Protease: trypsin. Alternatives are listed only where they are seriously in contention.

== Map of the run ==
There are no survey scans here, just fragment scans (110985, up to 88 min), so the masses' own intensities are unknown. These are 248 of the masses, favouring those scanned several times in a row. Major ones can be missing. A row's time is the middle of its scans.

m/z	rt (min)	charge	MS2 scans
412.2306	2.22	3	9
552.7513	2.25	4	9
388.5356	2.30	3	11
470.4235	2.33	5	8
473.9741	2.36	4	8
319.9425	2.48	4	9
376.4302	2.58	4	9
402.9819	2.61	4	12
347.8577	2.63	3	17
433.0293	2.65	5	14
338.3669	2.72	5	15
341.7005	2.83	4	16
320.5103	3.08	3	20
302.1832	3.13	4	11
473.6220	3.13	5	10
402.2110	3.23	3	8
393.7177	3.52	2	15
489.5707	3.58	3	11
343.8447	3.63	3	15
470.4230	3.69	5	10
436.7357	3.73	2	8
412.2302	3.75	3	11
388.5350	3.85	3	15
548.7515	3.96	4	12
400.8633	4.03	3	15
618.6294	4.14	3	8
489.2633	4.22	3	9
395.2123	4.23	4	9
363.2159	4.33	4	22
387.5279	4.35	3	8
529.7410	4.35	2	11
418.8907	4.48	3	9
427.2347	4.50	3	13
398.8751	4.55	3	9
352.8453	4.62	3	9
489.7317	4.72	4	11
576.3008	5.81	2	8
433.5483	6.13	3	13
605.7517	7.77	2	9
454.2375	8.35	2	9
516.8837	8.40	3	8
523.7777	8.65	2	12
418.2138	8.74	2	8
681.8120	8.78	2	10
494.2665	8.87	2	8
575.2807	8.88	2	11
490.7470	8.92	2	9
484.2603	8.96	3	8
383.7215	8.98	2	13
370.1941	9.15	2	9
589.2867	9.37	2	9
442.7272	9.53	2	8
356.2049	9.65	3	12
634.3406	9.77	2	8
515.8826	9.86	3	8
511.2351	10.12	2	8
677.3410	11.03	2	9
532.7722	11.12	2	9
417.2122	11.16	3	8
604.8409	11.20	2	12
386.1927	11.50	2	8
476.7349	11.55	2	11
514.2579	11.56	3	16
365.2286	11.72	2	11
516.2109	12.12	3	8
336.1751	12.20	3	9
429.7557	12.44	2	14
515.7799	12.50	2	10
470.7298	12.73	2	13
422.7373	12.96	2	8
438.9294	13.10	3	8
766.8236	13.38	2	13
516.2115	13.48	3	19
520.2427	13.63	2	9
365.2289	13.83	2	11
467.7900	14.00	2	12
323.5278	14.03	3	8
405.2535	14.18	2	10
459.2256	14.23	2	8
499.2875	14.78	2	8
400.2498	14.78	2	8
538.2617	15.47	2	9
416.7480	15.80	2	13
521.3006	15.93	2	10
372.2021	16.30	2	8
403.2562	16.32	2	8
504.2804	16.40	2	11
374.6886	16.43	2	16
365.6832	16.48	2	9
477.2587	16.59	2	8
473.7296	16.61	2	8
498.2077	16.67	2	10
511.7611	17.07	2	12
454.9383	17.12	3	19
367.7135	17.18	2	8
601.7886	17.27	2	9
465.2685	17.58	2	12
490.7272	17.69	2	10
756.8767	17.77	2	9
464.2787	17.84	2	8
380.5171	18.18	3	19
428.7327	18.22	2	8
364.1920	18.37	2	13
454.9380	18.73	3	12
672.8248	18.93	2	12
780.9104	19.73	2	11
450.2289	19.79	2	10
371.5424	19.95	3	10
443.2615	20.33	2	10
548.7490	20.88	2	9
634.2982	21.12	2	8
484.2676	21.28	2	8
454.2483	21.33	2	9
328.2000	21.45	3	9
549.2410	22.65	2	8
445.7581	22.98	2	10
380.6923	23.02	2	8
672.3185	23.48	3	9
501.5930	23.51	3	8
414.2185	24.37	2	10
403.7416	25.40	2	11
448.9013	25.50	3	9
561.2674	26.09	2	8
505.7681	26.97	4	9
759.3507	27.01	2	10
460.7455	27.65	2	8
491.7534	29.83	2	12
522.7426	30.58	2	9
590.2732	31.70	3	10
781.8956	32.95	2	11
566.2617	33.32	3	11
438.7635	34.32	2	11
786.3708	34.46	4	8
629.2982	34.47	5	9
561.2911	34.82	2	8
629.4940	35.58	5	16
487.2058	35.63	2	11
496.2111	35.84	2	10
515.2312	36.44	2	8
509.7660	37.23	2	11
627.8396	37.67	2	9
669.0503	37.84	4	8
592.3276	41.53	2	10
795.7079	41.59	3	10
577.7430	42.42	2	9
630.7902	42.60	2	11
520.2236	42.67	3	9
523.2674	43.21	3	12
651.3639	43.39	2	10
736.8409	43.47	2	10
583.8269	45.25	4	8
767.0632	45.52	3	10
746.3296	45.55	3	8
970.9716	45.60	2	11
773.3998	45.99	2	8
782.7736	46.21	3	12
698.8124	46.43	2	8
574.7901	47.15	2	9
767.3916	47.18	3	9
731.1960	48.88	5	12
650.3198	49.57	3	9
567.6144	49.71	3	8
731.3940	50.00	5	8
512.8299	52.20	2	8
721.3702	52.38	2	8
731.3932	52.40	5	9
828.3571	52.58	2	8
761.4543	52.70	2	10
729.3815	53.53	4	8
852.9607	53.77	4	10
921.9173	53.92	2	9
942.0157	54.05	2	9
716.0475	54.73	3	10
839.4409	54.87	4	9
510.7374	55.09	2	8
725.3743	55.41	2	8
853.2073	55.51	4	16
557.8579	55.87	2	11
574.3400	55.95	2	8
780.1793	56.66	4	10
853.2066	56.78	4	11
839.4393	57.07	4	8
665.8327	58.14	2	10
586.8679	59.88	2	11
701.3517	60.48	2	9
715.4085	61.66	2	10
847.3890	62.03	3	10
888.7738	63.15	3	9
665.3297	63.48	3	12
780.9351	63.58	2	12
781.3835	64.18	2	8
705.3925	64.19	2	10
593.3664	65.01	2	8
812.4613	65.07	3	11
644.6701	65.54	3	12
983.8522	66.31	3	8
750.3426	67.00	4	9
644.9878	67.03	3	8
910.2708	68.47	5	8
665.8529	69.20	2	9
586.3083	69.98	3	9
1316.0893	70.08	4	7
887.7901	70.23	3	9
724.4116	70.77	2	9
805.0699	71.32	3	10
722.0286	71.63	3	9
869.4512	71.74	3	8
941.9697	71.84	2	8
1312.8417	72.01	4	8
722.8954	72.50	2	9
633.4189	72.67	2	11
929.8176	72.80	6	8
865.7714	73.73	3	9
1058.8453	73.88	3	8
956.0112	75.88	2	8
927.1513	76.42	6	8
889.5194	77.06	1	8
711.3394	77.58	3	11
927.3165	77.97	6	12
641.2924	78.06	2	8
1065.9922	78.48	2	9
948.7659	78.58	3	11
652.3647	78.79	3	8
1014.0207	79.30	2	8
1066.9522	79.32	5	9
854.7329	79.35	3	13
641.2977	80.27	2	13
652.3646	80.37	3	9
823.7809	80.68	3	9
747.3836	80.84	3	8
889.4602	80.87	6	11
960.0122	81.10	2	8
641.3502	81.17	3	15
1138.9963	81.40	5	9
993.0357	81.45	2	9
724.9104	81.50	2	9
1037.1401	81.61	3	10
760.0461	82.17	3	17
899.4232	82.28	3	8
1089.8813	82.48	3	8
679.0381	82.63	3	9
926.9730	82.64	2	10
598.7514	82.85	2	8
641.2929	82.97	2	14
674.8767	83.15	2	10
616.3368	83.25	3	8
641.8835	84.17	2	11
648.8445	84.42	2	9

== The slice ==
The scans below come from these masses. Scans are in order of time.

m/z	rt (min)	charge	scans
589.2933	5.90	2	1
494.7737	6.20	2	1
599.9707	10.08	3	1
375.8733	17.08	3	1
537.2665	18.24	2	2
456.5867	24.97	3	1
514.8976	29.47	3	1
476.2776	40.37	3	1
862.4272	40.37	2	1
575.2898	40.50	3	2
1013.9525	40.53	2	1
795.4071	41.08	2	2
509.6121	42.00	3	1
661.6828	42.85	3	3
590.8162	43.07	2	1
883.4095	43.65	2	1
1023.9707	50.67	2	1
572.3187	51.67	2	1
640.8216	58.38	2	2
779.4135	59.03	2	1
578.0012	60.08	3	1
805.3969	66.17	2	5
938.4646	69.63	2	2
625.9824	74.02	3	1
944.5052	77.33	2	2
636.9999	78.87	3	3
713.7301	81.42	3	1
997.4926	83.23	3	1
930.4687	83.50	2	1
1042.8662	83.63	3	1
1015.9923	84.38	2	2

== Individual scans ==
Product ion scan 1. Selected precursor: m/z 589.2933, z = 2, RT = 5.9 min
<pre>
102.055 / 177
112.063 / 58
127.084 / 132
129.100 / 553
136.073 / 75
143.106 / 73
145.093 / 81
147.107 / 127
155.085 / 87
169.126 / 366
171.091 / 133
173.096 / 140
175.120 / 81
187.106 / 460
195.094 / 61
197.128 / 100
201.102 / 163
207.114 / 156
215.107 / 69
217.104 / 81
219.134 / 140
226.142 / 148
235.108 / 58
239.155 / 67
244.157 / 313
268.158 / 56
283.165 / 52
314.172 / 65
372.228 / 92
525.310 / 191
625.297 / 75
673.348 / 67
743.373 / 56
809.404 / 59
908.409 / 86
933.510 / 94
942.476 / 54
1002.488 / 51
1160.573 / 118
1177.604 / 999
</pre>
Ions assigned: no ion series assigned
Candidates: no reliable match

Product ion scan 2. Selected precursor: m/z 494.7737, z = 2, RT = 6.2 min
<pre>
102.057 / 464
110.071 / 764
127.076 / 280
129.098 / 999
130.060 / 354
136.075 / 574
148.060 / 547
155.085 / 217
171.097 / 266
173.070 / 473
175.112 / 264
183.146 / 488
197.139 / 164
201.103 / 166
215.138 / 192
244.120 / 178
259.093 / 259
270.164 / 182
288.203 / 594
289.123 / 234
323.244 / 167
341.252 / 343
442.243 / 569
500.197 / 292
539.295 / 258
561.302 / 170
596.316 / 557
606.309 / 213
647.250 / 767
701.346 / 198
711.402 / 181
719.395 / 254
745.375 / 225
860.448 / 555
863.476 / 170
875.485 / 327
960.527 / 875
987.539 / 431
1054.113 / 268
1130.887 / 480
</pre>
Ions assigned: 288.203 [y2] | 561.302 [y5] | 860.448 [y8] | 701.346 [b7]
Candidates:
1. KGEISADLR: 90%

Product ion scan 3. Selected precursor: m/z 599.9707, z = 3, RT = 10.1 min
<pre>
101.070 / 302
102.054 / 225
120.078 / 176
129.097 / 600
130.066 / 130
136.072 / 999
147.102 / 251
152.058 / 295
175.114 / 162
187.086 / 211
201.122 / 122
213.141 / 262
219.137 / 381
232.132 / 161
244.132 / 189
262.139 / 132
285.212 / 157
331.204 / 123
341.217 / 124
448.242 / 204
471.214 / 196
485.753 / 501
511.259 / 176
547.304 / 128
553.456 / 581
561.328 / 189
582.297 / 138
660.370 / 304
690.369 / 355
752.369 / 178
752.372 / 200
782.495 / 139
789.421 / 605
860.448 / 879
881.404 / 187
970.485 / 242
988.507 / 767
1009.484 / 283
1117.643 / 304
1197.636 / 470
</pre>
Ions assigned: 262.139 [y2] | 448.242 [y4] | 561.328 [y5] | 690.369 [y6] | 789.421 [y7] | 752.369 [b7] | 881.404 [b8] | 1009.484 [b9] | 244.132 [y2-H2O] | 101.070 [imm. Q] | 102.054 [imm. E]
Candidates:
1. KHGSNIDEQVEISVDK: 90%
Probably mixed in: IVQAETEVVGR, 2+, precursor 600.83. Ions: 341.217 [b3] | 660.370 [y6] | 860.448 [y8] | 988.507 [y9]

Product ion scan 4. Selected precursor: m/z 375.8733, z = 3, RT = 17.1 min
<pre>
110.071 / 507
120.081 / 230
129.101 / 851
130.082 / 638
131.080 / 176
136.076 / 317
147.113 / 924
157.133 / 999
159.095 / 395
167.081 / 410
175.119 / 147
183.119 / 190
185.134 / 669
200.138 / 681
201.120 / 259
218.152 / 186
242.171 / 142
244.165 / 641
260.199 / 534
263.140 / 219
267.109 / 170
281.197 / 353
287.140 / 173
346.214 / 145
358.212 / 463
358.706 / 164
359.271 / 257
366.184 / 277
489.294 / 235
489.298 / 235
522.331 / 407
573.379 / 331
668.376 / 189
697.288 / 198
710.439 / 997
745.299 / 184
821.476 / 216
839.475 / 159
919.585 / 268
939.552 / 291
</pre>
Ions assigned: 147.113 [y1] | 260.199 [y2] | 359.271 [y3] | 668.376 [y6] | 129.101 [y1-H2O] | 110.071 [imm. H]
Candidates:
1. LWSADGHVLK: 90%

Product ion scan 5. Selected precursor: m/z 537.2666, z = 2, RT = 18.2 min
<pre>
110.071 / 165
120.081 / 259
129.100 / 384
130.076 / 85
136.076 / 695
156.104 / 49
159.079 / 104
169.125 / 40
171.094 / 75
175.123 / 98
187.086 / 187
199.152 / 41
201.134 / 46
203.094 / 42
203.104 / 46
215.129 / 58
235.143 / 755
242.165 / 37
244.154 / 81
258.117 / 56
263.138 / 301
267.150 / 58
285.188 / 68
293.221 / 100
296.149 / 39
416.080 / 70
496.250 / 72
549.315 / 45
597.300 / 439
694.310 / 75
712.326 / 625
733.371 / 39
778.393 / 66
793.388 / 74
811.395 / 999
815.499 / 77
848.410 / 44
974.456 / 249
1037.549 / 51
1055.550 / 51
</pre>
Ions assigned: 496.250 [y4] | 597.300 [y5] | 712.326 [y6] | 811.395 [y7] | 974.456 [y8] | 263.138 [b2] | 694.310 [y6-H2O] | 793.388 [y7-H2O] | 235.143 [a2] | 120.081 [imm. F] | 136.076 [imm. Y]
Candidates:
1. VYVDTSFSR: 99%

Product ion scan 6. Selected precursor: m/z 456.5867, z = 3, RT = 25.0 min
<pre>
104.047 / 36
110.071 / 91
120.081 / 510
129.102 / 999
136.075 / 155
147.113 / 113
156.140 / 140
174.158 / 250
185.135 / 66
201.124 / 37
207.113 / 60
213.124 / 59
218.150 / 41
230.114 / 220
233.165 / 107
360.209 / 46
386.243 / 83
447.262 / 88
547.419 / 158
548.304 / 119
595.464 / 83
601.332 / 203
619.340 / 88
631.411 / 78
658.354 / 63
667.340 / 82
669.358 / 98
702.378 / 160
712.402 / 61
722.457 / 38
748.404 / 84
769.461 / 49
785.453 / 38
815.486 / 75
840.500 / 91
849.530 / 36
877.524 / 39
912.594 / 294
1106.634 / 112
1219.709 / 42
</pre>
Ions assigned: 147.113 [y1] | 218.150 [y2] | 548.304 [y6] | 619.340 [y7] | 601.332 [b5] | 748.404 [b6] | 129.102 [y1-H2O] | 201.124 [y2-NH3] | 230.114 [int. SAA] | 120.081 [imm. F]
Candidates:
1. LKVEMFATSAAAK as its M+1 isotope: 99%

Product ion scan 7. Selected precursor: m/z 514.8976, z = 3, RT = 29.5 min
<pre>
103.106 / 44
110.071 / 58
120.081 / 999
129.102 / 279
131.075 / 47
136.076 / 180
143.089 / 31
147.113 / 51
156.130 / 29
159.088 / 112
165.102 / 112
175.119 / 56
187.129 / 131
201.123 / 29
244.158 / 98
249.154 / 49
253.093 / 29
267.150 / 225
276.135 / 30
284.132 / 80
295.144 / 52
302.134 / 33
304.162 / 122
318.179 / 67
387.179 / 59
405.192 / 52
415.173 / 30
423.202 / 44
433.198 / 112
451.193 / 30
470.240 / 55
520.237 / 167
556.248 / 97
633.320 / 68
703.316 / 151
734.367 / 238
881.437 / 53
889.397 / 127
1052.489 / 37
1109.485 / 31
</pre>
Ions assigned: 175.119 [y1] | 304.162 [y2] | 556.248 [y4] | 703.316 [y5] | 889.397 [y6] | 1109.485 [y8] | 276.135 [b2] | 253.093 [int. HD] | 110.071 [imm. H] | 120.081 [imm. F] | 136.076 [imm. Y]
Candidates:
1. FQSAGYWFHDER: 99%

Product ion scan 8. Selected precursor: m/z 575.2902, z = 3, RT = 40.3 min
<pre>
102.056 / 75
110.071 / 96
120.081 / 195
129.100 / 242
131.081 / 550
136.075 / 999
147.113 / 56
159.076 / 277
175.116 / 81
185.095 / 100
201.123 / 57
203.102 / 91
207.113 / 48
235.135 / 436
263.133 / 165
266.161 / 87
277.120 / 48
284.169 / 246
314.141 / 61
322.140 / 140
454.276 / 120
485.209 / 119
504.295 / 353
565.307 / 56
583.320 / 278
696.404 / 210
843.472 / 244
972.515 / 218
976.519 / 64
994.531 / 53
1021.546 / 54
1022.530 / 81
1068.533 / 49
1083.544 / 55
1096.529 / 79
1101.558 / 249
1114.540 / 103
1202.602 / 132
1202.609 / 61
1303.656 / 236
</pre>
Ions assigned: 147.113 [y1] | 284.169 [y2] | 454.276 [y4] | 583.320 [y5] | 696.404 [y6] | 843.472 [y7] | 972.515 [y8] | 1101.558 [y9] | 1202.602 [y10] | 1303.656 [y11] | 159.076 [b2] | 322.140 [b3] | 266.161 [y2-H2O] | 565.307 [y5-H2O] | 1083.544 [y9-H2O] | 131.081 [a2] | 201.123 [int. VT] | 203.102 [int. TT] | 277.120 [int. EF] | 102.056 [imm. E] | 110.071 [imm. H] | 120.081 [imm. F] | 136.075 [imm. Y]
Candidates:
1. SAYVTTEEFIEAVHK: 99%

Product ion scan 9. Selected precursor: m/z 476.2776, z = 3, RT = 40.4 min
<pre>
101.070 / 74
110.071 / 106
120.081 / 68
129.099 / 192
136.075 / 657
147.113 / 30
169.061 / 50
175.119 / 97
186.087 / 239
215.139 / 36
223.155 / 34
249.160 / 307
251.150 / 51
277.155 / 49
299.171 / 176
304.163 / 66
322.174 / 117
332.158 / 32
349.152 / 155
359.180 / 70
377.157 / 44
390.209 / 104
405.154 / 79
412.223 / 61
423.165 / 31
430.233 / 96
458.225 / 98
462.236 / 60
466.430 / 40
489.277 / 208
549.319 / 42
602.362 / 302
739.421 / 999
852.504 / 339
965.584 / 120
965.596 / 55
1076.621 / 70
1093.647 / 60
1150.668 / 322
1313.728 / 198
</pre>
Ions assigned: 175.119 [y1] | 390.209 [y3] | 489.277 [y4] | 602.362 [y5] | 739.421 [y6] | 852.504 [y7] | 965.584 [y8] | 1093.647 [y9] | 1150.668 [y10] | 1313.728 [y11] | 277.155 [b2] | 462.236 [b4] | 1076.621 [y9-NH3] | 249.160 [a2] | 186.087 [int. GQ] | 223.155 [int. IH-CO] | 251.150 [int. IH] | 299.171 [int. GQL] | 349.152 [int. YGQ] | 101.070 [imm. Q] | 110.071 [imm. H] | 136.075 [imm. Y]
Candidates:
1. LYGQLIHLVSQR: 99%

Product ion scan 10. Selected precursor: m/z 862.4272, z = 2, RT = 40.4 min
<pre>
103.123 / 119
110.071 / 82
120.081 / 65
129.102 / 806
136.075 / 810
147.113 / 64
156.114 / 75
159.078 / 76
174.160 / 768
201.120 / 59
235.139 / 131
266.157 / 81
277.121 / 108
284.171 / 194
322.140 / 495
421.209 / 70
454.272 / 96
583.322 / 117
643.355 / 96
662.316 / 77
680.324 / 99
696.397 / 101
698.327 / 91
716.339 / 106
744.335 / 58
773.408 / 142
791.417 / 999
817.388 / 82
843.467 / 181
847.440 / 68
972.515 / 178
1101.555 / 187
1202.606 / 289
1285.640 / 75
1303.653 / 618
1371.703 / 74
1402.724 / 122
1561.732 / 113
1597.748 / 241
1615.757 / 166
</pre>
The same neutral mass as scan 8, at another charge and at about the same time. Shared peaks include that scan's y4, y5, y6, y7, y8, y9, y10 and y11.
Ions assigned: 147.113 [y1] | 284.171 [y2] | 454.272 [y4] | 583.322 [y5] | 696.397 [y6] | 843.467 [y7] | 972.515 [y8] | 1101.555 [y9] | 1202.606 [y10] | 1303.653 [y11] | 1402.724 [y12] | 159.078 [b2] | 322.140 [b3] | 421.209 [b4] | 129.102 [y1-H2O] | 1285.640 [y11-H2O] | 277.121 [int. EF] | 110.071 [imm. H] | 120.081 [imm. F] | 136.075 [imm. Y]
Candidates:
1. SAYVTTEEFIEAVHK: 99%

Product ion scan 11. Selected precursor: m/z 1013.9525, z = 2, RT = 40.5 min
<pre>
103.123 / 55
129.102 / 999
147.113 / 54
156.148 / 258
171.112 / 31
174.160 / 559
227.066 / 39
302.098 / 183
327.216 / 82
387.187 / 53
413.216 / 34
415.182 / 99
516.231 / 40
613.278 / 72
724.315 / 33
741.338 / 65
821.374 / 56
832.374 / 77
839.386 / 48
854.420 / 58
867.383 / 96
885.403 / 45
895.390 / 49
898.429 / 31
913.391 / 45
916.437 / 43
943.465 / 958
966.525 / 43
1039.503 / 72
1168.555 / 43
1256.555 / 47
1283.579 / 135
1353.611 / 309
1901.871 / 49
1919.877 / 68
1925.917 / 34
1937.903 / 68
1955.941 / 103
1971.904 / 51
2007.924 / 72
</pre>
Ions assigned: 147.113 [y1] | 613.278 [y5] | 741.338 [y6] | 854.420 [y7] | 1039.503 [y9] | 1168.555 [y10] | 1283.579 [y11] | 302.098 [b3] | 415.182 [b4] | 516.231 [b5] | 129.102 [y1-H2O] | 724.315 [y6-NH3] | 227.066 [b2-H2O] | 387.187 [a4]
Candidates:
1. (ac)-SDGITDIDEGQIQSTYDK: 90%

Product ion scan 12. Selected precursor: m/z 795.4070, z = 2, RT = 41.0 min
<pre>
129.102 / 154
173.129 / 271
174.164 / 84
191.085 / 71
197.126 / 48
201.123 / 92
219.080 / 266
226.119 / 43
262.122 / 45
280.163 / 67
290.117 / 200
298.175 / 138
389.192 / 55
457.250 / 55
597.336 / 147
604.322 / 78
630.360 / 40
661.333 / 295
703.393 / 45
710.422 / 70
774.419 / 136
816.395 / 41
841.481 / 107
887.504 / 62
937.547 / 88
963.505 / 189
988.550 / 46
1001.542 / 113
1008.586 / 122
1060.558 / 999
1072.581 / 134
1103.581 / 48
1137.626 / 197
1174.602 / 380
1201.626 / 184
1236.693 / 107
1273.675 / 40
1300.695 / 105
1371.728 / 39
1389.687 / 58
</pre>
Ions assigned: 661.333 [y5] | 774.419 [y6] | 887.504 [y7] | 1001.542 [y8] | 1072.581 [y9] | 1201.626 [y10] | 1300.695 [y11] | 1371.728 [y12] | 219.080 [b2] | 290.117 [b3] | 816.395 [b8] | 597.336 [y5-CH4SO] | 710.422 [y6-CH4SO] | 937.547 [y8-CH4SO] | 1008.586 [y9-CH4SO] | 1137.626 [y10-CH4SO] | 1236.693 [y11-CH4SO] | 226.119 [b3-CH4SO] | 191.085 [a2] | 262.122 [a3]
Candidates:
1. M(ox)AAVEANLLPEM(ox)LR: 99%

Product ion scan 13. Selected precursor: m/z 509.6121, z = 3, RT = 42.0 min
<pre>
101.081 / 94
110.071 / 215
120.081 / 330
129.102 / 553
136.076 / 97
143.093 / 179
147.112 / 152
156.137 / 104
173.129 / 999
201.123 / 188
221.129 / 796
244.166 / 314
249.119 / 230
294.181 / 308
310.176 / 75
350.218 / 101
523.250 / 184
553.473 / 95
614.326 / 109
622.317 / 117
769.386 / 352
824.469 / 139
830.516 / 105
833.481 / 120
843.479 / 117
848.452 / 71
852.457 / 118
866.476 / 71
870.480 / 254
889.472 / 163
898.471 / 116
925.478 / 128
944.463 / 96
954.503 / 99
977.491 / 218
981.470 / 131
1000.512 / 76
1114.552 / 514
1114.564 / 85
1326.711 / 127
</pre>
Ions assigned: 147.112 [y1] | 244.166 [y2] | 848.452 [y7] | 977.491 [y8] | 1114.552 [y9] | 614.326 [y10²⁺] | 1326.711 [y11] | 201.123 [b2] | 129.102 [y1-H2O] | 889.472 [b8-H2O] | 173.129 [a2] | 350.218 [int. VLH] | 110.071 [imm. H] | 120.081 [imm. F]
Candidates:
1. SIVLHELDQFTPK: 99%

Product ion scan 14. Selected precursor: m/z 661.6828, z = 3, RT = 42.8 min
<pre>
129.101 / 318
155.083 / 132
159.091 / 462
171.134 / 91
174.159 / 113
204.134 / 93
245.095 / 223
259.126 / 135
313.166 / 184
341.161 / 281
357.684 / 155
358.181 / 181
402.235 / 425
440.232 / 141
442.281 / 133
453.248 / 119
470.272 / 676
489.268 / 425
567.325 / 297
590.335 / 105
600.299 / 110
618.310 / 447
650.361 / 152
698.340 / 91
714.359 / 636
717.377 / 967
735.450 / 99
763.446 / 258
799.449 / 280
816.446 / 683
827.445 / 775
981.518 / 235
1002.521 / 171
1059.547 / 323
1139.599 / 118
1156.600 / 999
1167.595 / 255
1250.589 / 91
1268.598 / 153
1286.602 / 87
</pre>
Ions assigned: 204.134 [y2] | 402.235 [y4] | 489.268 [y5] | 618.310 [y6] | 717.377 [y7] | 816.446 [y8] | 1002.521 [y9] | 1059.547 [y10] | 1156.600 [y11] | 470.272 [b5] | 567.325 [b6] | 714.359 [b7] | 357.684 [b7²⁺] | 827.445 [b8] | 981.518 [b10] | 1167.595 [b11] | 129.101 [y1-H2O] | 600.299 [y6-H2O] | 453.248 [b5-NH3] | 650.361 [b7-CH4SO] | 763.446 [b8-CH4SO] | 442.281 [a5] | 799.449 [a8] | 1139.599 [a11] | 155.083 [int. PG] | 245.095 [int. PM(ox)] | 341.161 [int. PGW] | 358.181 [int. IPM(ox)] | 440.232 [int. PGWV] | 159.091 [imm. W]
Candidates:
1. KGGNIPM(ox)IPGWVVESPTGK: 99%

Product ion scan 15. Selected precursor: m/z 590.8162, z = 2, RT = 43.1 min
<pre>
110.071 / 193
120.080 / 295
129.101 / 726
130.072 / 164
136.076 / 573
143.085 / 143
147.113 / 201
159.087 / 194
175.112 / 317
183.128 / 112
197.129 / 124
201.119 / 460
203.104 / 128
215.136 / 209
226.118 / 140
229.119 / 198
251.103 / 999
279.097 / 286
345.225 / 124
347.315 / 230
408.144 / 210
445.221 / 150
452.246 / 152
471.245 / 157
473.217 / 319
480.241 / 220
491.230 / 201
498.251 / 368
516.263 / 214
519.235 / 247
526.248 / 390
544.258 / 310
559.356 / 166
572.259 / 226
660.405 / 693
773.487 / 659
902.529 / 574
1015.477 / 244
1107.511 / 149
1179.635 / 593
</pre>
Ions assigned: 345.225 [y3] | 559.356 [y5] | 660.405 [y6] | 773.487 [y7] | 902.529 [y8] | 279.097 [b2] | 408.144 [b3] | 251.103 [a2] | 136.076 [imm. Y]
Candidates:
1. DYELTTIGLR: 99%

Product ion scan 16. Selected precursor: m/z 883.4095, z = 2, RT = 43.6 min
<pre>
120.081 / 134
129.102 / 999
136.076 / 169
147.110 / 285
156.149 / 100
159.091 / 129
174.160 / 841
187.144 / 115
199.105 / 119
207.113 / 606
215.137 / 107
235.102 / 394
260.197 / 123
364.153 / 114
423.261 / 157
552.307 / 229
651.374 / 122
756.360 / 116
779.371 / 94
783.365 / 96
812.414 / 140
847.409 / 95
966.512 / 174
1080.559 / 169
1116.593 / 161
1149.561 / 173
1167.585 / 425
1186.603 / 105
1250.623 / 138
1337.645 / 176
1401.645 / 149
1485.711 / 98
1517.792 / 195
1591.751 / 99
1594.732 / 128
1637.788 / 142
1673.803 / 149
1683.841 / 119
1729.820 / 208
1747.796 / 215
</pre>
Ions assigned: 260.197 [y2] | 423.261 [y3] | 552.307 [y4] | 651.374 [y5] | 966.512 [y8] | 1080.559 [y9] | 1167.585 [y10] | 1401.645 [y12] | 364.153 [b3] | 129.102 [y1-H2O] | 1149.561 [y10-H2O] | 1250.623 [y11-CH4SO] | 207.113 [a2] | 120.081 [imm. F] | 136.076 [imm. Y]
Candidates:
1. SFESM(ox)SNSDLVEYLK as its M+1 isotope: 99%

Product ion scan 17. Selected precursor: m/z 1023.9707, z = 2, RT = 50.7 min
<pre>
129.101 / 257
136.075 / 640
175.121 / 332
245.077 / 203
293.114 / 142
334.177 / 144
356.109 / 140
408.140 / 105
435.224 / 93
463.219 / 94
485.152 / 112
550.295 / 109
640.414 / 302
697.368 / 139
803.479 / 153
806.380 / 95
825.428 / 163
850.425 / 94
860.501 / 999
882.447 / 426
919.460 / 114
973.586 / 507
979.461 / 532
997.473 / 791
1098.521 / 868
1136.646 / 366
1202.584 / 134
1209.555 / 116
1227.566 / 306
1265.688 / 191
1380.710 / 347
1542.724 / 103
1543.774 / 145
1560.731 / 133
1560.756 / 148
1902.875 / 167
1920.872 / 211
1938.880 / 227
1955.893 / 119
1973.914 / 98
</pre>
Ions assigned: 175.121 [y1] | 640.414 [y6] | 803.479 [y7] | 860.501 [y8] | 973.586 [y9] | 1136.646 [y10] | 1265.688 [y11] | 1380.710 [y12] | 1543.774 [y13] | 356.109 [b3-H2O] | 485.152 [b4-H2O] | 245.077 [int. ED] | 293.114 [int. EY] | 334.177 [int. YIG] | 408.140 [int. DEY] | 463.219 [int. EYIG] | 136.075 [imm. Y]
Candidates:
1. EEDEYDEYIGYGPVLVR as its M+1 isotope: 99%

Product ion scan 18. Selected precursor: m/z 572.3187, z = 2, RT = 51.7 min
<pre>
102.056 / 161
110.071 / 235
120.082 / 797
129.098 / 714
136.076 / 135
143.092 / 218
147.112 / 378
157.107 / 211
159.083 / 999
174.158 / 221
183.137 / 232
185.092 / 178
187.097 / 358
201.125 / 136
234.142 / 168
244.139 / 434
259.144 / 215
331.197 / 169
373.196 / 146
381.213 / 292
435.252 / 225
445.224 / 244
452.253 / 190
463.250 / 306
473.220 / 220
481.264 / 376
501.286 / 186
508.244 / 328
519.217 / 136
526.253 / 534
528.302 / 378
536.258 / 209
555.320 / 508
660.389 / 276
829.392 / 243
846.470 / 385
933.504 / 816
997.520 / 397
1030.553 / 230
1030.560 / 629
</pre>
Ions assigned: 147.112 [y1] | 660.389 [y6] | 846.470 [y7] | 933.504 [y8] | 1030.560 [y9] | 997.520 [b9] | 201.125 [y2-NH3]
Candidates:
1. IPSWIDLTAK: 45%
2. IPSWLDITAK: 45%
Mass alone cannot separate the I and L versions.

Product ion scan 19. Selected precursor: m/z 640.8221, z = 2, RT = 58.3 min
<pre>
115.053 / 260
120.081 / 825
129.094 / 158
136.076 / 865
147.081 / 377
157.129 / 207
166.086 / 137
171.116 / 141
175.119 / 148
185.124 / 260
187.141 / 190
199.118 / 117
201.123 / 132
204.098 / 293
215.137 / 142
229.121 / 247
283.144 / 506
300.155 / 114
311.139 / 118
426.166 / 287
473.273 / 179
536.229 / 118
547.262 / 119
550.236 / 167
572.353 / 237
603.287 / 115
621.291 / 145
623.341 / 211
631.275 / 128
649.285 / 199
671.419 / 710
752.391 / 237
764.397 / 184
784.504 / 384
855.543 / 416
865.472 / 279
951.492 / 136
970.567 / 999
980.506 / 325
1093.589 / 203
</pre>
Ions assigned: 204.098 [y3] | 951.492 [y10] | 229.121 [b2] | 649.285 [b6] | 631.275 [b6-H2O] | 201.123 [a2] | 621.291 [a6] | 120.081 [imm. F]
Candidates:
1. IDTFGDLTTIGGA: 70%

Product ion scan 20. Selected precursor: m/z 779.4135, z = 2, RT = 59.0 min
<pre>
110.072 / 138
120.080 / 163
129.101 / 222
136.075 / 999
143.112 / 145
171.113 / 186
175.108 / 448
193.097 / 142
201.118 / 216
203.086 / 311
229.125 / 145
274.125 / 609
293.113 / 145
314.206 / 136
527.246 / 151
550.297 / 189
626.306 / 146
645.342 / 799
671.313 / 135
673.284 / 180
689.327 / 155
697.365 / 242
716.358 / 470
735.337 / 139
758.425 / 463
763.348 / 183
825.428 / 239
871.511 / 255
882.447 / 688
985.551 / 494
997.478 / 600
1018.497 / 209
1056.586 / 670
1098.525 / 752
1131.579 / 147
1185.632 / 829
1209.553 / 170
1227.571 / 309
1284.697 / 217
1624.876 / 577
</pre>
Ions assigned: 645.342 [y5] | 758.425 [y6] | 871.511 [y7] | 985.551 [y8] | 1056.586 [y9] | 1185.632 [y10] | 1284.697 [y11] | 203.086 [b2] | 274.125 [b3]
Candidates:
1. MAAVEANLLPEMLR: 99%

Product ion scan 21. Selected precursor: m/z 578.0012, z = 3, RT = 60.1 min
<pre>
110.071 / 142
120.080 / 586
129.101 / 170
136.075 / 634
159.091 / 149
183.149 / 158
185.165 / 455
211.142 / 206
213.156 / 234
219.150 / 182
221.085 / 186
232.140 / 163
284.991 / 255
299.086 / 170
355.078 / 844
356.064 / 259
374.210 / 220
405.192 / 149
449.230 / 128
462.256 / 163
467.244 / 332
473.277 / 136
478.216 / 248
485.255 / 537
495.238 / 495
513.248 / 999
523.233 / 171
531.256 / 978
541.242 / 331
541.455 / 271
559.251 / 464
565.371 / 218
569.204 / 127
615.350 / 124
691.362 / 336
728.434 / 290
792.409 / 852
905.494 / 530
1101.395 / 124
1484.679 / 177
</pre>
Ions assigned: 462.256 [y4] | 691.362 [y6] | 792.409 [y7] | 905.494 [y8] | 565.371 [b6] | 728.434 [b7] | 129.101 [y1-H2O] | 185.165 [a2] | 374.210 [int. PLY] | 473.277 [int. PLYV] | 136.075 [imm. Y]
Candidates:
1. LVAAPLYVITTQSLDK: 90%

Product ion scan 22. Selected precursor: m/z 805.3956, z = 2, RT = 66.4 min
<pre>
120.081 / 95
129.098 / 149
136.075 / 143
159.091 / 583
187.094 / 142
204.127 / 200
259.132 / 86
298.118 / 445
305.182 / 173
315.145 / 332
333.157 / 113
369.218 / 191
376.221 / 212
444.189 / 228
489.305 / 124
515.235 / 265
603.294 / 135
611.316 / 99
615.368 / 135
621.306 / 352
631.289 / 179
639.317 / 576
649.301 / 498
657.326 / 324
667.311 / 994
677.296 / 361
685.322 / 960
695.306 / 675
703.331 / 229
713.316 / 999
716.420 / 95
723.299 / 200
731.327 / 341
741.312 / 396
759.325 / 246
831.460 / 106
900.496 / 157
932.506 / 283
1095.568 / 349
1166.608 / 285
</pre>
Ions assigned: 305.182 [y3] | 376.221 [y4] | 489.305 [y5] | 831.460 [y8] | 932.506 [y9] | 1095.568 [y10] | 1166.608 [y11] | 444.189 [b3] | 298.118 [b2-H2O] | 136.075 [imm. Y] | 159.091 [imm. W]
Candidates:
1. (ac)-SWQAYTDNLLATGK: 99%

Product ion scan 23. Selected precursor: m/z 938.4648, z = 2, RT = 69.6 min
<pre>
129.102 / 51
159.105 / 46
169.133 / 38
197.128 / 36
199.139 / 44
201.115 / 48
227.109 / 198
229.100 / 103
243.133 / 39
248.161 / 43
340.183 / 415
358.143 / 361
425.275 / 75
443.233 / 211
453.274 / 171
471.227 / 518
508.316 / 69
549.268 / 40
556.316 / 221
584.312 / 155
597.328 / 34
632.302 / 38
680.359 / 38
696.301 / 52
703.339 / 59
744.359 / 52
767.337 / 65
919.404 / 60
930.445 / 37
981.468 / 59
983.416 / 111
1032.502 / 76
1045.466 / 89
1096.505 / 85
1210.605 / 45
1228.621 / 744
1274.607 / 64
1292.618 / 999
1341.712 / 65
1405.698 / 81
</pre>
Ions assigned: 248.161 [y2] | 549.268 [y4] | 696.301 [y5] | 767.337 [y6] | 983.416 [y8] | 1096.505 [y9] | 1292.618 [y11] | 1405.698 [y12] | 229.100 [b2] | 358.143 [b3] | 471.227 [b4] | 584.312 [b5] | 129.102 [y1-H2O] | 632.302 [y5-CH4SO] | 703.339 [y6-CH4SO] | 1032.502 [y9-CH4SO] | 1228.621 [y11-CH4SO] | 1274.607 [y11-H2O] | 1341.712 [y12-CH4SO] | 443.233 [a4] | 556.316 [a5] | 169.133 [int. PV-CO] | 197.128 [int. PV] | 243.133 [int. EL] | 453.274 [int. PELI] | 597.328 [int. PVLSEA]
Candidates:
1. MPELIPVLSEAM(ox)WDTK: 98%

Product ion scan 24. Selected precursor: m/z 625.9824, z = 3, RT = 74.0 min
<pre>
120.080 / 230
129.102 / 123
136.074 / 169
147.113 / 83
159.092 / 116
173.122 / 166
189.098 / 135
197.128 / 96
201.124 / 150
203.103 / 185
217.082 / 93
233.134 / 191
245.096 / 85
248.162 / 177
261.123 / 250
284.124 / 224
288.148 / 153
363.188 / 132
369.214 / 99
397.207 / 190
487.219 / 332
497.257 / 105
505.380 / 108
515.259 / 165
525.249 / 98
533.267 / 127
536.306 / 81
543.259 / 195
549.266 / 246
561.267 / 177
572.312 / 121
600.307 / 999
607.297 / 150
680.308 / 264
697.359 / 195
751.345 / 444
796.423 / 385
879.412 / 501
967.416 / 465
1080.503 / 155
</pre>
Ions assigned: 147.113 [y1] | 248.162 [y2] | 363.188 [y3] | 549.266 [y4] | 680.308 [y5] | 751.345 [y6] | 967.416 [y8] | 1080.503 [y9] | 245.096 [b2] | 487.219 [b4] | 600.307 [b5] | 697.359 [b6] | 796.423 [b7] | 129.102 [y1-H2O] | 536.306 [b5-CH4SO] | 572.312 [a5] | 197.128 [int. PV] | 201.124 [int. LS] | 217.082 [int. SE] | 159.092 [imm. W]
Candidates:
1. M(ox)PELIPVLSEAMWDTK: 99%

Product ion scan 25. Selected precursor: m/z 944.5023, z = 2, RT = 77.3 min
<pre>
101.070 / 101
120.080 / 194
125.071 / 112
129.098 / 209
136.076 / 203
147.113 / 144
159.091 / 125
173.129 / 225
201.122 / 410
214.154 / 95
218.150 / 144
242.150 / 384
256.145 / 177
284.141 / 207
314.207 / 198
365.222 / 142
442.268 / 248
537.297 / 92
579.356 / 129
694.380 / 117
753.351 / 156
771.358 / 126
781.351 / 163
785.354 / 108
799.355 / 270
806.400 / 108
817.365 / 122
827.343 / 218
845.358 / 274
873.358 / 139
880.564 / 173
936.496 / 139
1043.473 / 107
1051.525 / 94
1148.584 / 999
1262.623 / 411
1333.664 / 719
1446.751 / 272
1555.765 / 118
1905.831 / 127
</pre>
Ions assigned: 147.113 [y1] | 218.150 [y2] | 365.222 [y3] | 579.356 [y5] | 694.380 [y6] | 936.496 [y8] | 1051.525 [y9] | 1148.584 [y10] | 1262.623 [y11] | 1333.664 [y12] | 1446.751 [y13] | 201.122 [b2] | 314.207 [b3] | 442.268 [b4] | 173.129 [a2] | 214.154 [int. LQ-CO] | 242.150 [int. LQ] | 101.070 [imm. Q] | 120.080 [imm. F]
Candidates:
1. SLLQIANPDELDTLFAK: 99%

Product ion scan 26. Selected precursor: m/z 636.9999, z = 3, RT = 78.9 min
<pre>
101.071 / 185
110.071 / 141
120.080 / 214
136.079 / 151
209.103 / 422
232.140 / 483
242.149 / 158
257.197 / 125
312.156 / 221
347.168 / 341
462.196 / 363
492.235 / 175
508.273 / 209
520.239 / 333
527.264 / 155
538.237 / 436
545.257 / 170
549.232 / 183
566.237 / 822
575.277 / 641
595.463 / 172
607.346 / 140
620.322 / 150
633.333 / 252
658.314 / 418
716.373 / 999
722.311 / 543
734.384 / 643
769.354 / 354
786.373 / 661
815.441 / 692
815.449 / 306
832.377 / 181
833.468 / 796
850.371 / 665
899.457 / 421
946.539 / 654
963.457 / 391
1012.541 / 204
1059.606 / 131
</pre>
Ions assigned: 232.140 [y2] | 347.168 [y3] | 462.196 [y4] | 575.277 [y5] | 722.311 [y6] | 850.371 [y7] | 963.457 [y8] | 209.103 [b2] | 633.333 [b6] | 734.384 [b7] | 946.539 [b9] | 1059.606 [b10] | 658.314 [y6-CH4SO] | 786.373 [y7-CH4SO] | 899.457 [y8-CH4SO] | 1012.541 [y9-CH4SO] | 716.373 [b7-H2O] | 815.441 [b8-H2O] | 242.149 [int. LQ] | 312.156 [int. PDV] | 101.071 [imm. Q] | 110.071 [imm. H]
Candidates:
1. AHPDVLTVLLQM(ox)LDDGR: 99%

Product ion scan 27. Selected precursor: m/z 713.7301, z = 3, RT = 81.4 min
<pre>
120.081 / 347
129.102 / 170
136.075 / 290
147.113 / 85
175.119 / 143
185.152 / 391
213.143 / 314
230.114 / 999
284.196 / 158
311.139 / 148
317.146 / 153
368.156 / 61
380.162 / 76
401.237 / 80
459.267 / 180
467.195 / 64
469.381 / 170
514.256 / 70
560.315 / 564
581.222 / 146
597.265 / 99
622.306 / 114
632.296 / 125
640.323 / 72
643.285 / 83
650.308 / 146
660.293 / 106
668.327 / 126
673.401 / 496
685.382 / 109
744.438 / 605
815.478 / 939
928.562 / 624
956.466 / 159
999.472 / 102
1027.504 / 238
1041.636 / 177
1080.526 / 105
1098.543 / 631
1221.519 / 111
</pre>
Ions assigned: 175.119 [y1] | 459.267 [y3] | 560.315 [y4] | 673.401 [y5] | 744.438 [y6] | 815.478 [y7] | 928.562 [y8] | 1041.636 [y9] | 284.196 [b3] | 956.466 [b11] | 1027.504 [b12] | 1098.543 [b13] | 1080.526 [b13-H2O] | 230.114 [int. TQ]
Candidates:
1. LVAAEDGSGVGAAIIAALTQK(fo)R: 90%

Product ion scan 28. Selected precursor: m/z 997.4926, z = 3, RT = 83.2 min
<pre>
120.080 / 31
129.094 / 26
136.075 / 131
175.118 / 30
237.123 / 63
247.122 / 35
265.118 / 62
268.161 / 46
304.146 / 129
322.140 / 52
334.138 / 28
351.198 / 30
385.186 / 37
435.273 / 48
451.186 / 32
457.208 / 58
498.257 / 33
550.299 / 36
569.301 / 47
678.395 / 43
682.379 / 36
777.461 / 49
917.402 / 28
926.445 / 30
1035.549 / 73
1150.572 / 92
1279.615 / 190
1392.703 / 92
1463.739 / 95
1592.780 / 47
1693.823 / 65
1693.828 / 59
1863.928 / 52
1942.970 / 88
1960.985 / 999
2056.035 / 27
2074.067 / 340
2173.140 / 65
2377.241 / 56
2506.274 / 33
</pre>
Ions assigned: 175.118 [y1] | 435.273 [y3] | 550.299 [y4] | 678.395 [y5] | 777.461 [y6] | 1035.549 [y8] | 1150.572 [y9] | 1279.615 [y10] | 1392.703 [y11] | 1463.739 [y12] | 1592.780 [y13] | 1693.828 [y14] | 1863.928 [y16] | 1960.985 [y17] | 2074.067 [y18] | 2173.140 [y19] | 2377.241 [y21] | 2506.274 [y22] | 265.118 [b2] | 322.140 [b3] | 917.402 [b8] | 1942.970 [y17-H2O] | 237.123 [a2] | 334.138 [int. EGF] | 451.186 [int. TGYE] | 498.257 [int. PGLTE] | 120.080 [imm. F] | 136.075 [imm. Y]
Candidates:
1. YTGYEGFVLPGLTEAIEDEEVKDFIR: 99%

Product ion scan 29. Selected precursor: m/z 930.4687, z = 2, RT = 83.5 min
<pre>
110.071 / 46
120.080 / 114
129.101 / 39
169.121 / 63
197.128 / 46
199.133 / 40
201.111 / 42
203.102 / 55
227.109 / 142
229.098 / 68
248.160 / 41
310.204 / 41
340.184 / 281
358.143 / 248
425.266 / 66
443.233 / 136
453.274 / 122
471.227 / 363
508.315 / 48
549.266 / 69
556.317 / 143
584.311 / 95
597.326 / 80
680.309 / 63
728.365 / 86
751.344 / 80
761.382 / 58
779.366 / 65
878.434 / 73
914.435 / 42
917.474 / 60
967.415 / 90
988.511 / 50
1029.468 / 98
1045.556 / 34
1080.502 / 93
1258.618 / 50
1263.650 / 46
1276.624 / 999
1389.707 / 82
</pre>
Against scan 23, this peptide measures about 15.99 Da lighter. The peaks in common include scan 23's b2, b3, b4, b5, y2 and y4. Shifted by that mass: scan 23's y5 to 680.309, y6 to 751.344, y8 to 967.415, y9 to 1080.502, y11 to 1276.624.
Ions assigned: 248.160 [y2] | 549.266 [y4] | 680.309 [y5] | 751.344 [y6] | 967.415 [y8] | 1080.502 [y9] | 1276.624 [y11] | 1389.707 [y12] | 229.098 [b2] | 358.143 [b3] | 471.227 [b4] | 584.311 [b5] | 129.101 [y1-H2O] | 1258.618 [y11-H2O] | 443.233 [a4] | 556.317 [a5] | 197.128 [int. PV] | 340.184 [int. PEL] | 597.326 [int. PVLSEA]
Candidates:
1. MPELIPVLSEAMWDTK: 99%

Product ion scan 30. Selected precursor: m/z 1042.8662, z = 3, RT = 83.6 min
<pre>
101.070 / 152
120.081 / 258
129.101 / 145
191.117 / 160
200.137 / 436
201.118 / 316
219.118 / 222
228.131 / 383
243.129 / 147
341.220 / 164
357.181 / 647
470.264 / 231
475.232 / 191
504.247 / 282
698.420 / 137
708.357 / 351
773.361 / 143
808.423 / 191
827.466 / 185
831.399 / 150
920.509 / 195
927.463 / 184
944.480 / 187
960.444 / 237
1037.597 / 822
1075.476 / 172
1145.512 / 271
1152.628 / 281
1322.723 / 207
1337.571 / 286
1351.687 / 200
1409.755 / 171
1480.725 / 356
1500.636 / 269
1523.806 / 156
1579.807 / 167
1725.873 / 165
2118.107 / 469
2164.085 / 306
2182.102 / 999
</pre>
Ions assigned: 698.420 [y6] | 827.466 [y7] | 1037.597 [y9] | 1152.628 [y10] | 1322.723 [y12] | 1409.755 [y13] | 1523.806 [y14] | 2182.102 [y20] | 475.232 [b5] | 831.399 [b8] | 944.480 [b9] | 129.101 [y1-H2O] | 2118.107 [y20-CH4SO] | 2164.085 [y20-H2O] | 927.463 [b9-NH3] | 191.117 [a2] | 470.264 [int. LDQI] | 101.070 [imm. Q] | 120.081 [imm. F]
Candidates:
1. AFANALDQIPM(ox)TLAENSGLDPIETLSHLK as its M+1 isotope: 60%
2. AFANALDQIP(ox)MTLAENSGLDPIETLSHLK as its M+1 isotope: 30%
These differ only in where the modification sits.

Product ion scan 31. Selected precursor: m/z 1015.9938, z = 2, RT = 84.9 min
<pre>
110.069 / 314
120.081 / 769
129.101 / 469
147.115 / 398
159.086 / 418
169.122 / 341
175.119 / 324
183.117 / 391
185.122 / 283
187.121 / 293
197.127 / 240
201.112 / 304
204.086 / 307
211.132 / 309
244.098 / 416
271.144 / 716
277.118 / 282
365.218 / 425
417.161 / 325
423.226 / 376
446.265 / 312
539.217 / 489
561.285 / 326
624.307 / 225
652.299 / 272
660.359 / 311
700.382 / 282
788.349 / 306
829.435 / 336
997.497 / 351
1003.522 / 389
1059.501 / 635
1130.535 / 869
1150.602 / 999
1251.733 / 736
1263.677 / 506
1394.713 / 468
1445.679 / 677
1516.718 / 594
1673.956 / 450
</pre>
Ions assigned: 147.115 [y1] | 446.265 [y4] | 561.285 [y5] | 660.359 [y6] | 1003.522 [y9] | 1150.602 [y10] | 1263.677 [y11] | 1394.713 [y12] | 129.101 [y1-H2O] | 120.081 [imm. F]
Candidates:
1. ENYTQMIFETIVDGEIK as its M+1 isotope: 98%

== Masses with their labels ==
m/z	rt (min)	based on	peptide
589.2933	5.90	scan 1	unknown
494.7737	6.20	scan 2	KGEISADLR
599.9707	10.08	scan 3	KHGSNIDEQVEISVDK
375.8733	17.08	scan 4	LWSADGHVLK
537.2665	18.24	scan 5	VYVDTSFSR
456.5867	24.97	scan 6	LKVEMFATSAAAK as its M+1 isotope
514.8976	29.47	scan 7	FQSAGYWFHDER
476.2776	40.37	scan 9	LYGQLIHLVSQR
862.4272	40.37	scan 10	SAYVTTEEFIEAVHK
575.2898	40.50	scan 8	SAYVTTEEFIEAVHK
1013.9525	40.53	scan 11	(ac)-SDGITDIDEGQIQSTYDK
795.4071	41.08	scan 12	M(ox)AAVEANLLPEM(ox)LR
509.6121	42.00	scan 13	SIVLHELDQFTPK
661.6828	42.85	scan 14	KGGNIPM(ox)IPGWVVESPTGK
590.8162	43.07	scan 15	DYELTTIGLR
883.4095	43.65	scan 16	SFESM(ox)SNSDLVEYLK as its M+1 isotope
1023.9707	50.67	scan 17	EEDEYDEYIGYGPVLVR as its M+1 isotope
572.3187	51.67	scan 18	IPSWIDLTAK (I or L uncertain)
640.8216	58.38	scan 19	IDTFGDLTTIGGA (uncertain)
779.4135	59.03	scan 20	MAAVEANLLPEMLR
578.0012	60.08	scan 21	LVAAPLYVITTQSLDK
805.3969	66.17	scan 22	(ac)-SWQAYTDNLLATGK
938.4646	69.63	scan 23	MPELIPVLSEAM(ox)WDTK
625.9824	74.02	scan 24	M(ox)PELIPVLSEAMWDTK
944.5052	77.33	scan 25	SLLQIANPDELDTLFAK
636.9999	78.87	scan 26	AHPDVLTVLLQM(ox)LDDGR
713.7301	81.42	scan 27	LVAAEDGSGVGAAIIAALTQK(fo)R
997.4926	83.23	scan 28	YTGYEGFVLPGLTEAIEDEEVKDFIR
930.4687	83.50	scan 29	MPELIPVLSEAMWDTK
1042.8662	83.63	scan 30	AFANALDQIPM(ox)TLAENSGLDPIETLSHLK as its M+1 isotope (site uncertain)
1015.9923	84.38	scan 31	ENYTQMIFETIVDGEIK as its M+1 isotope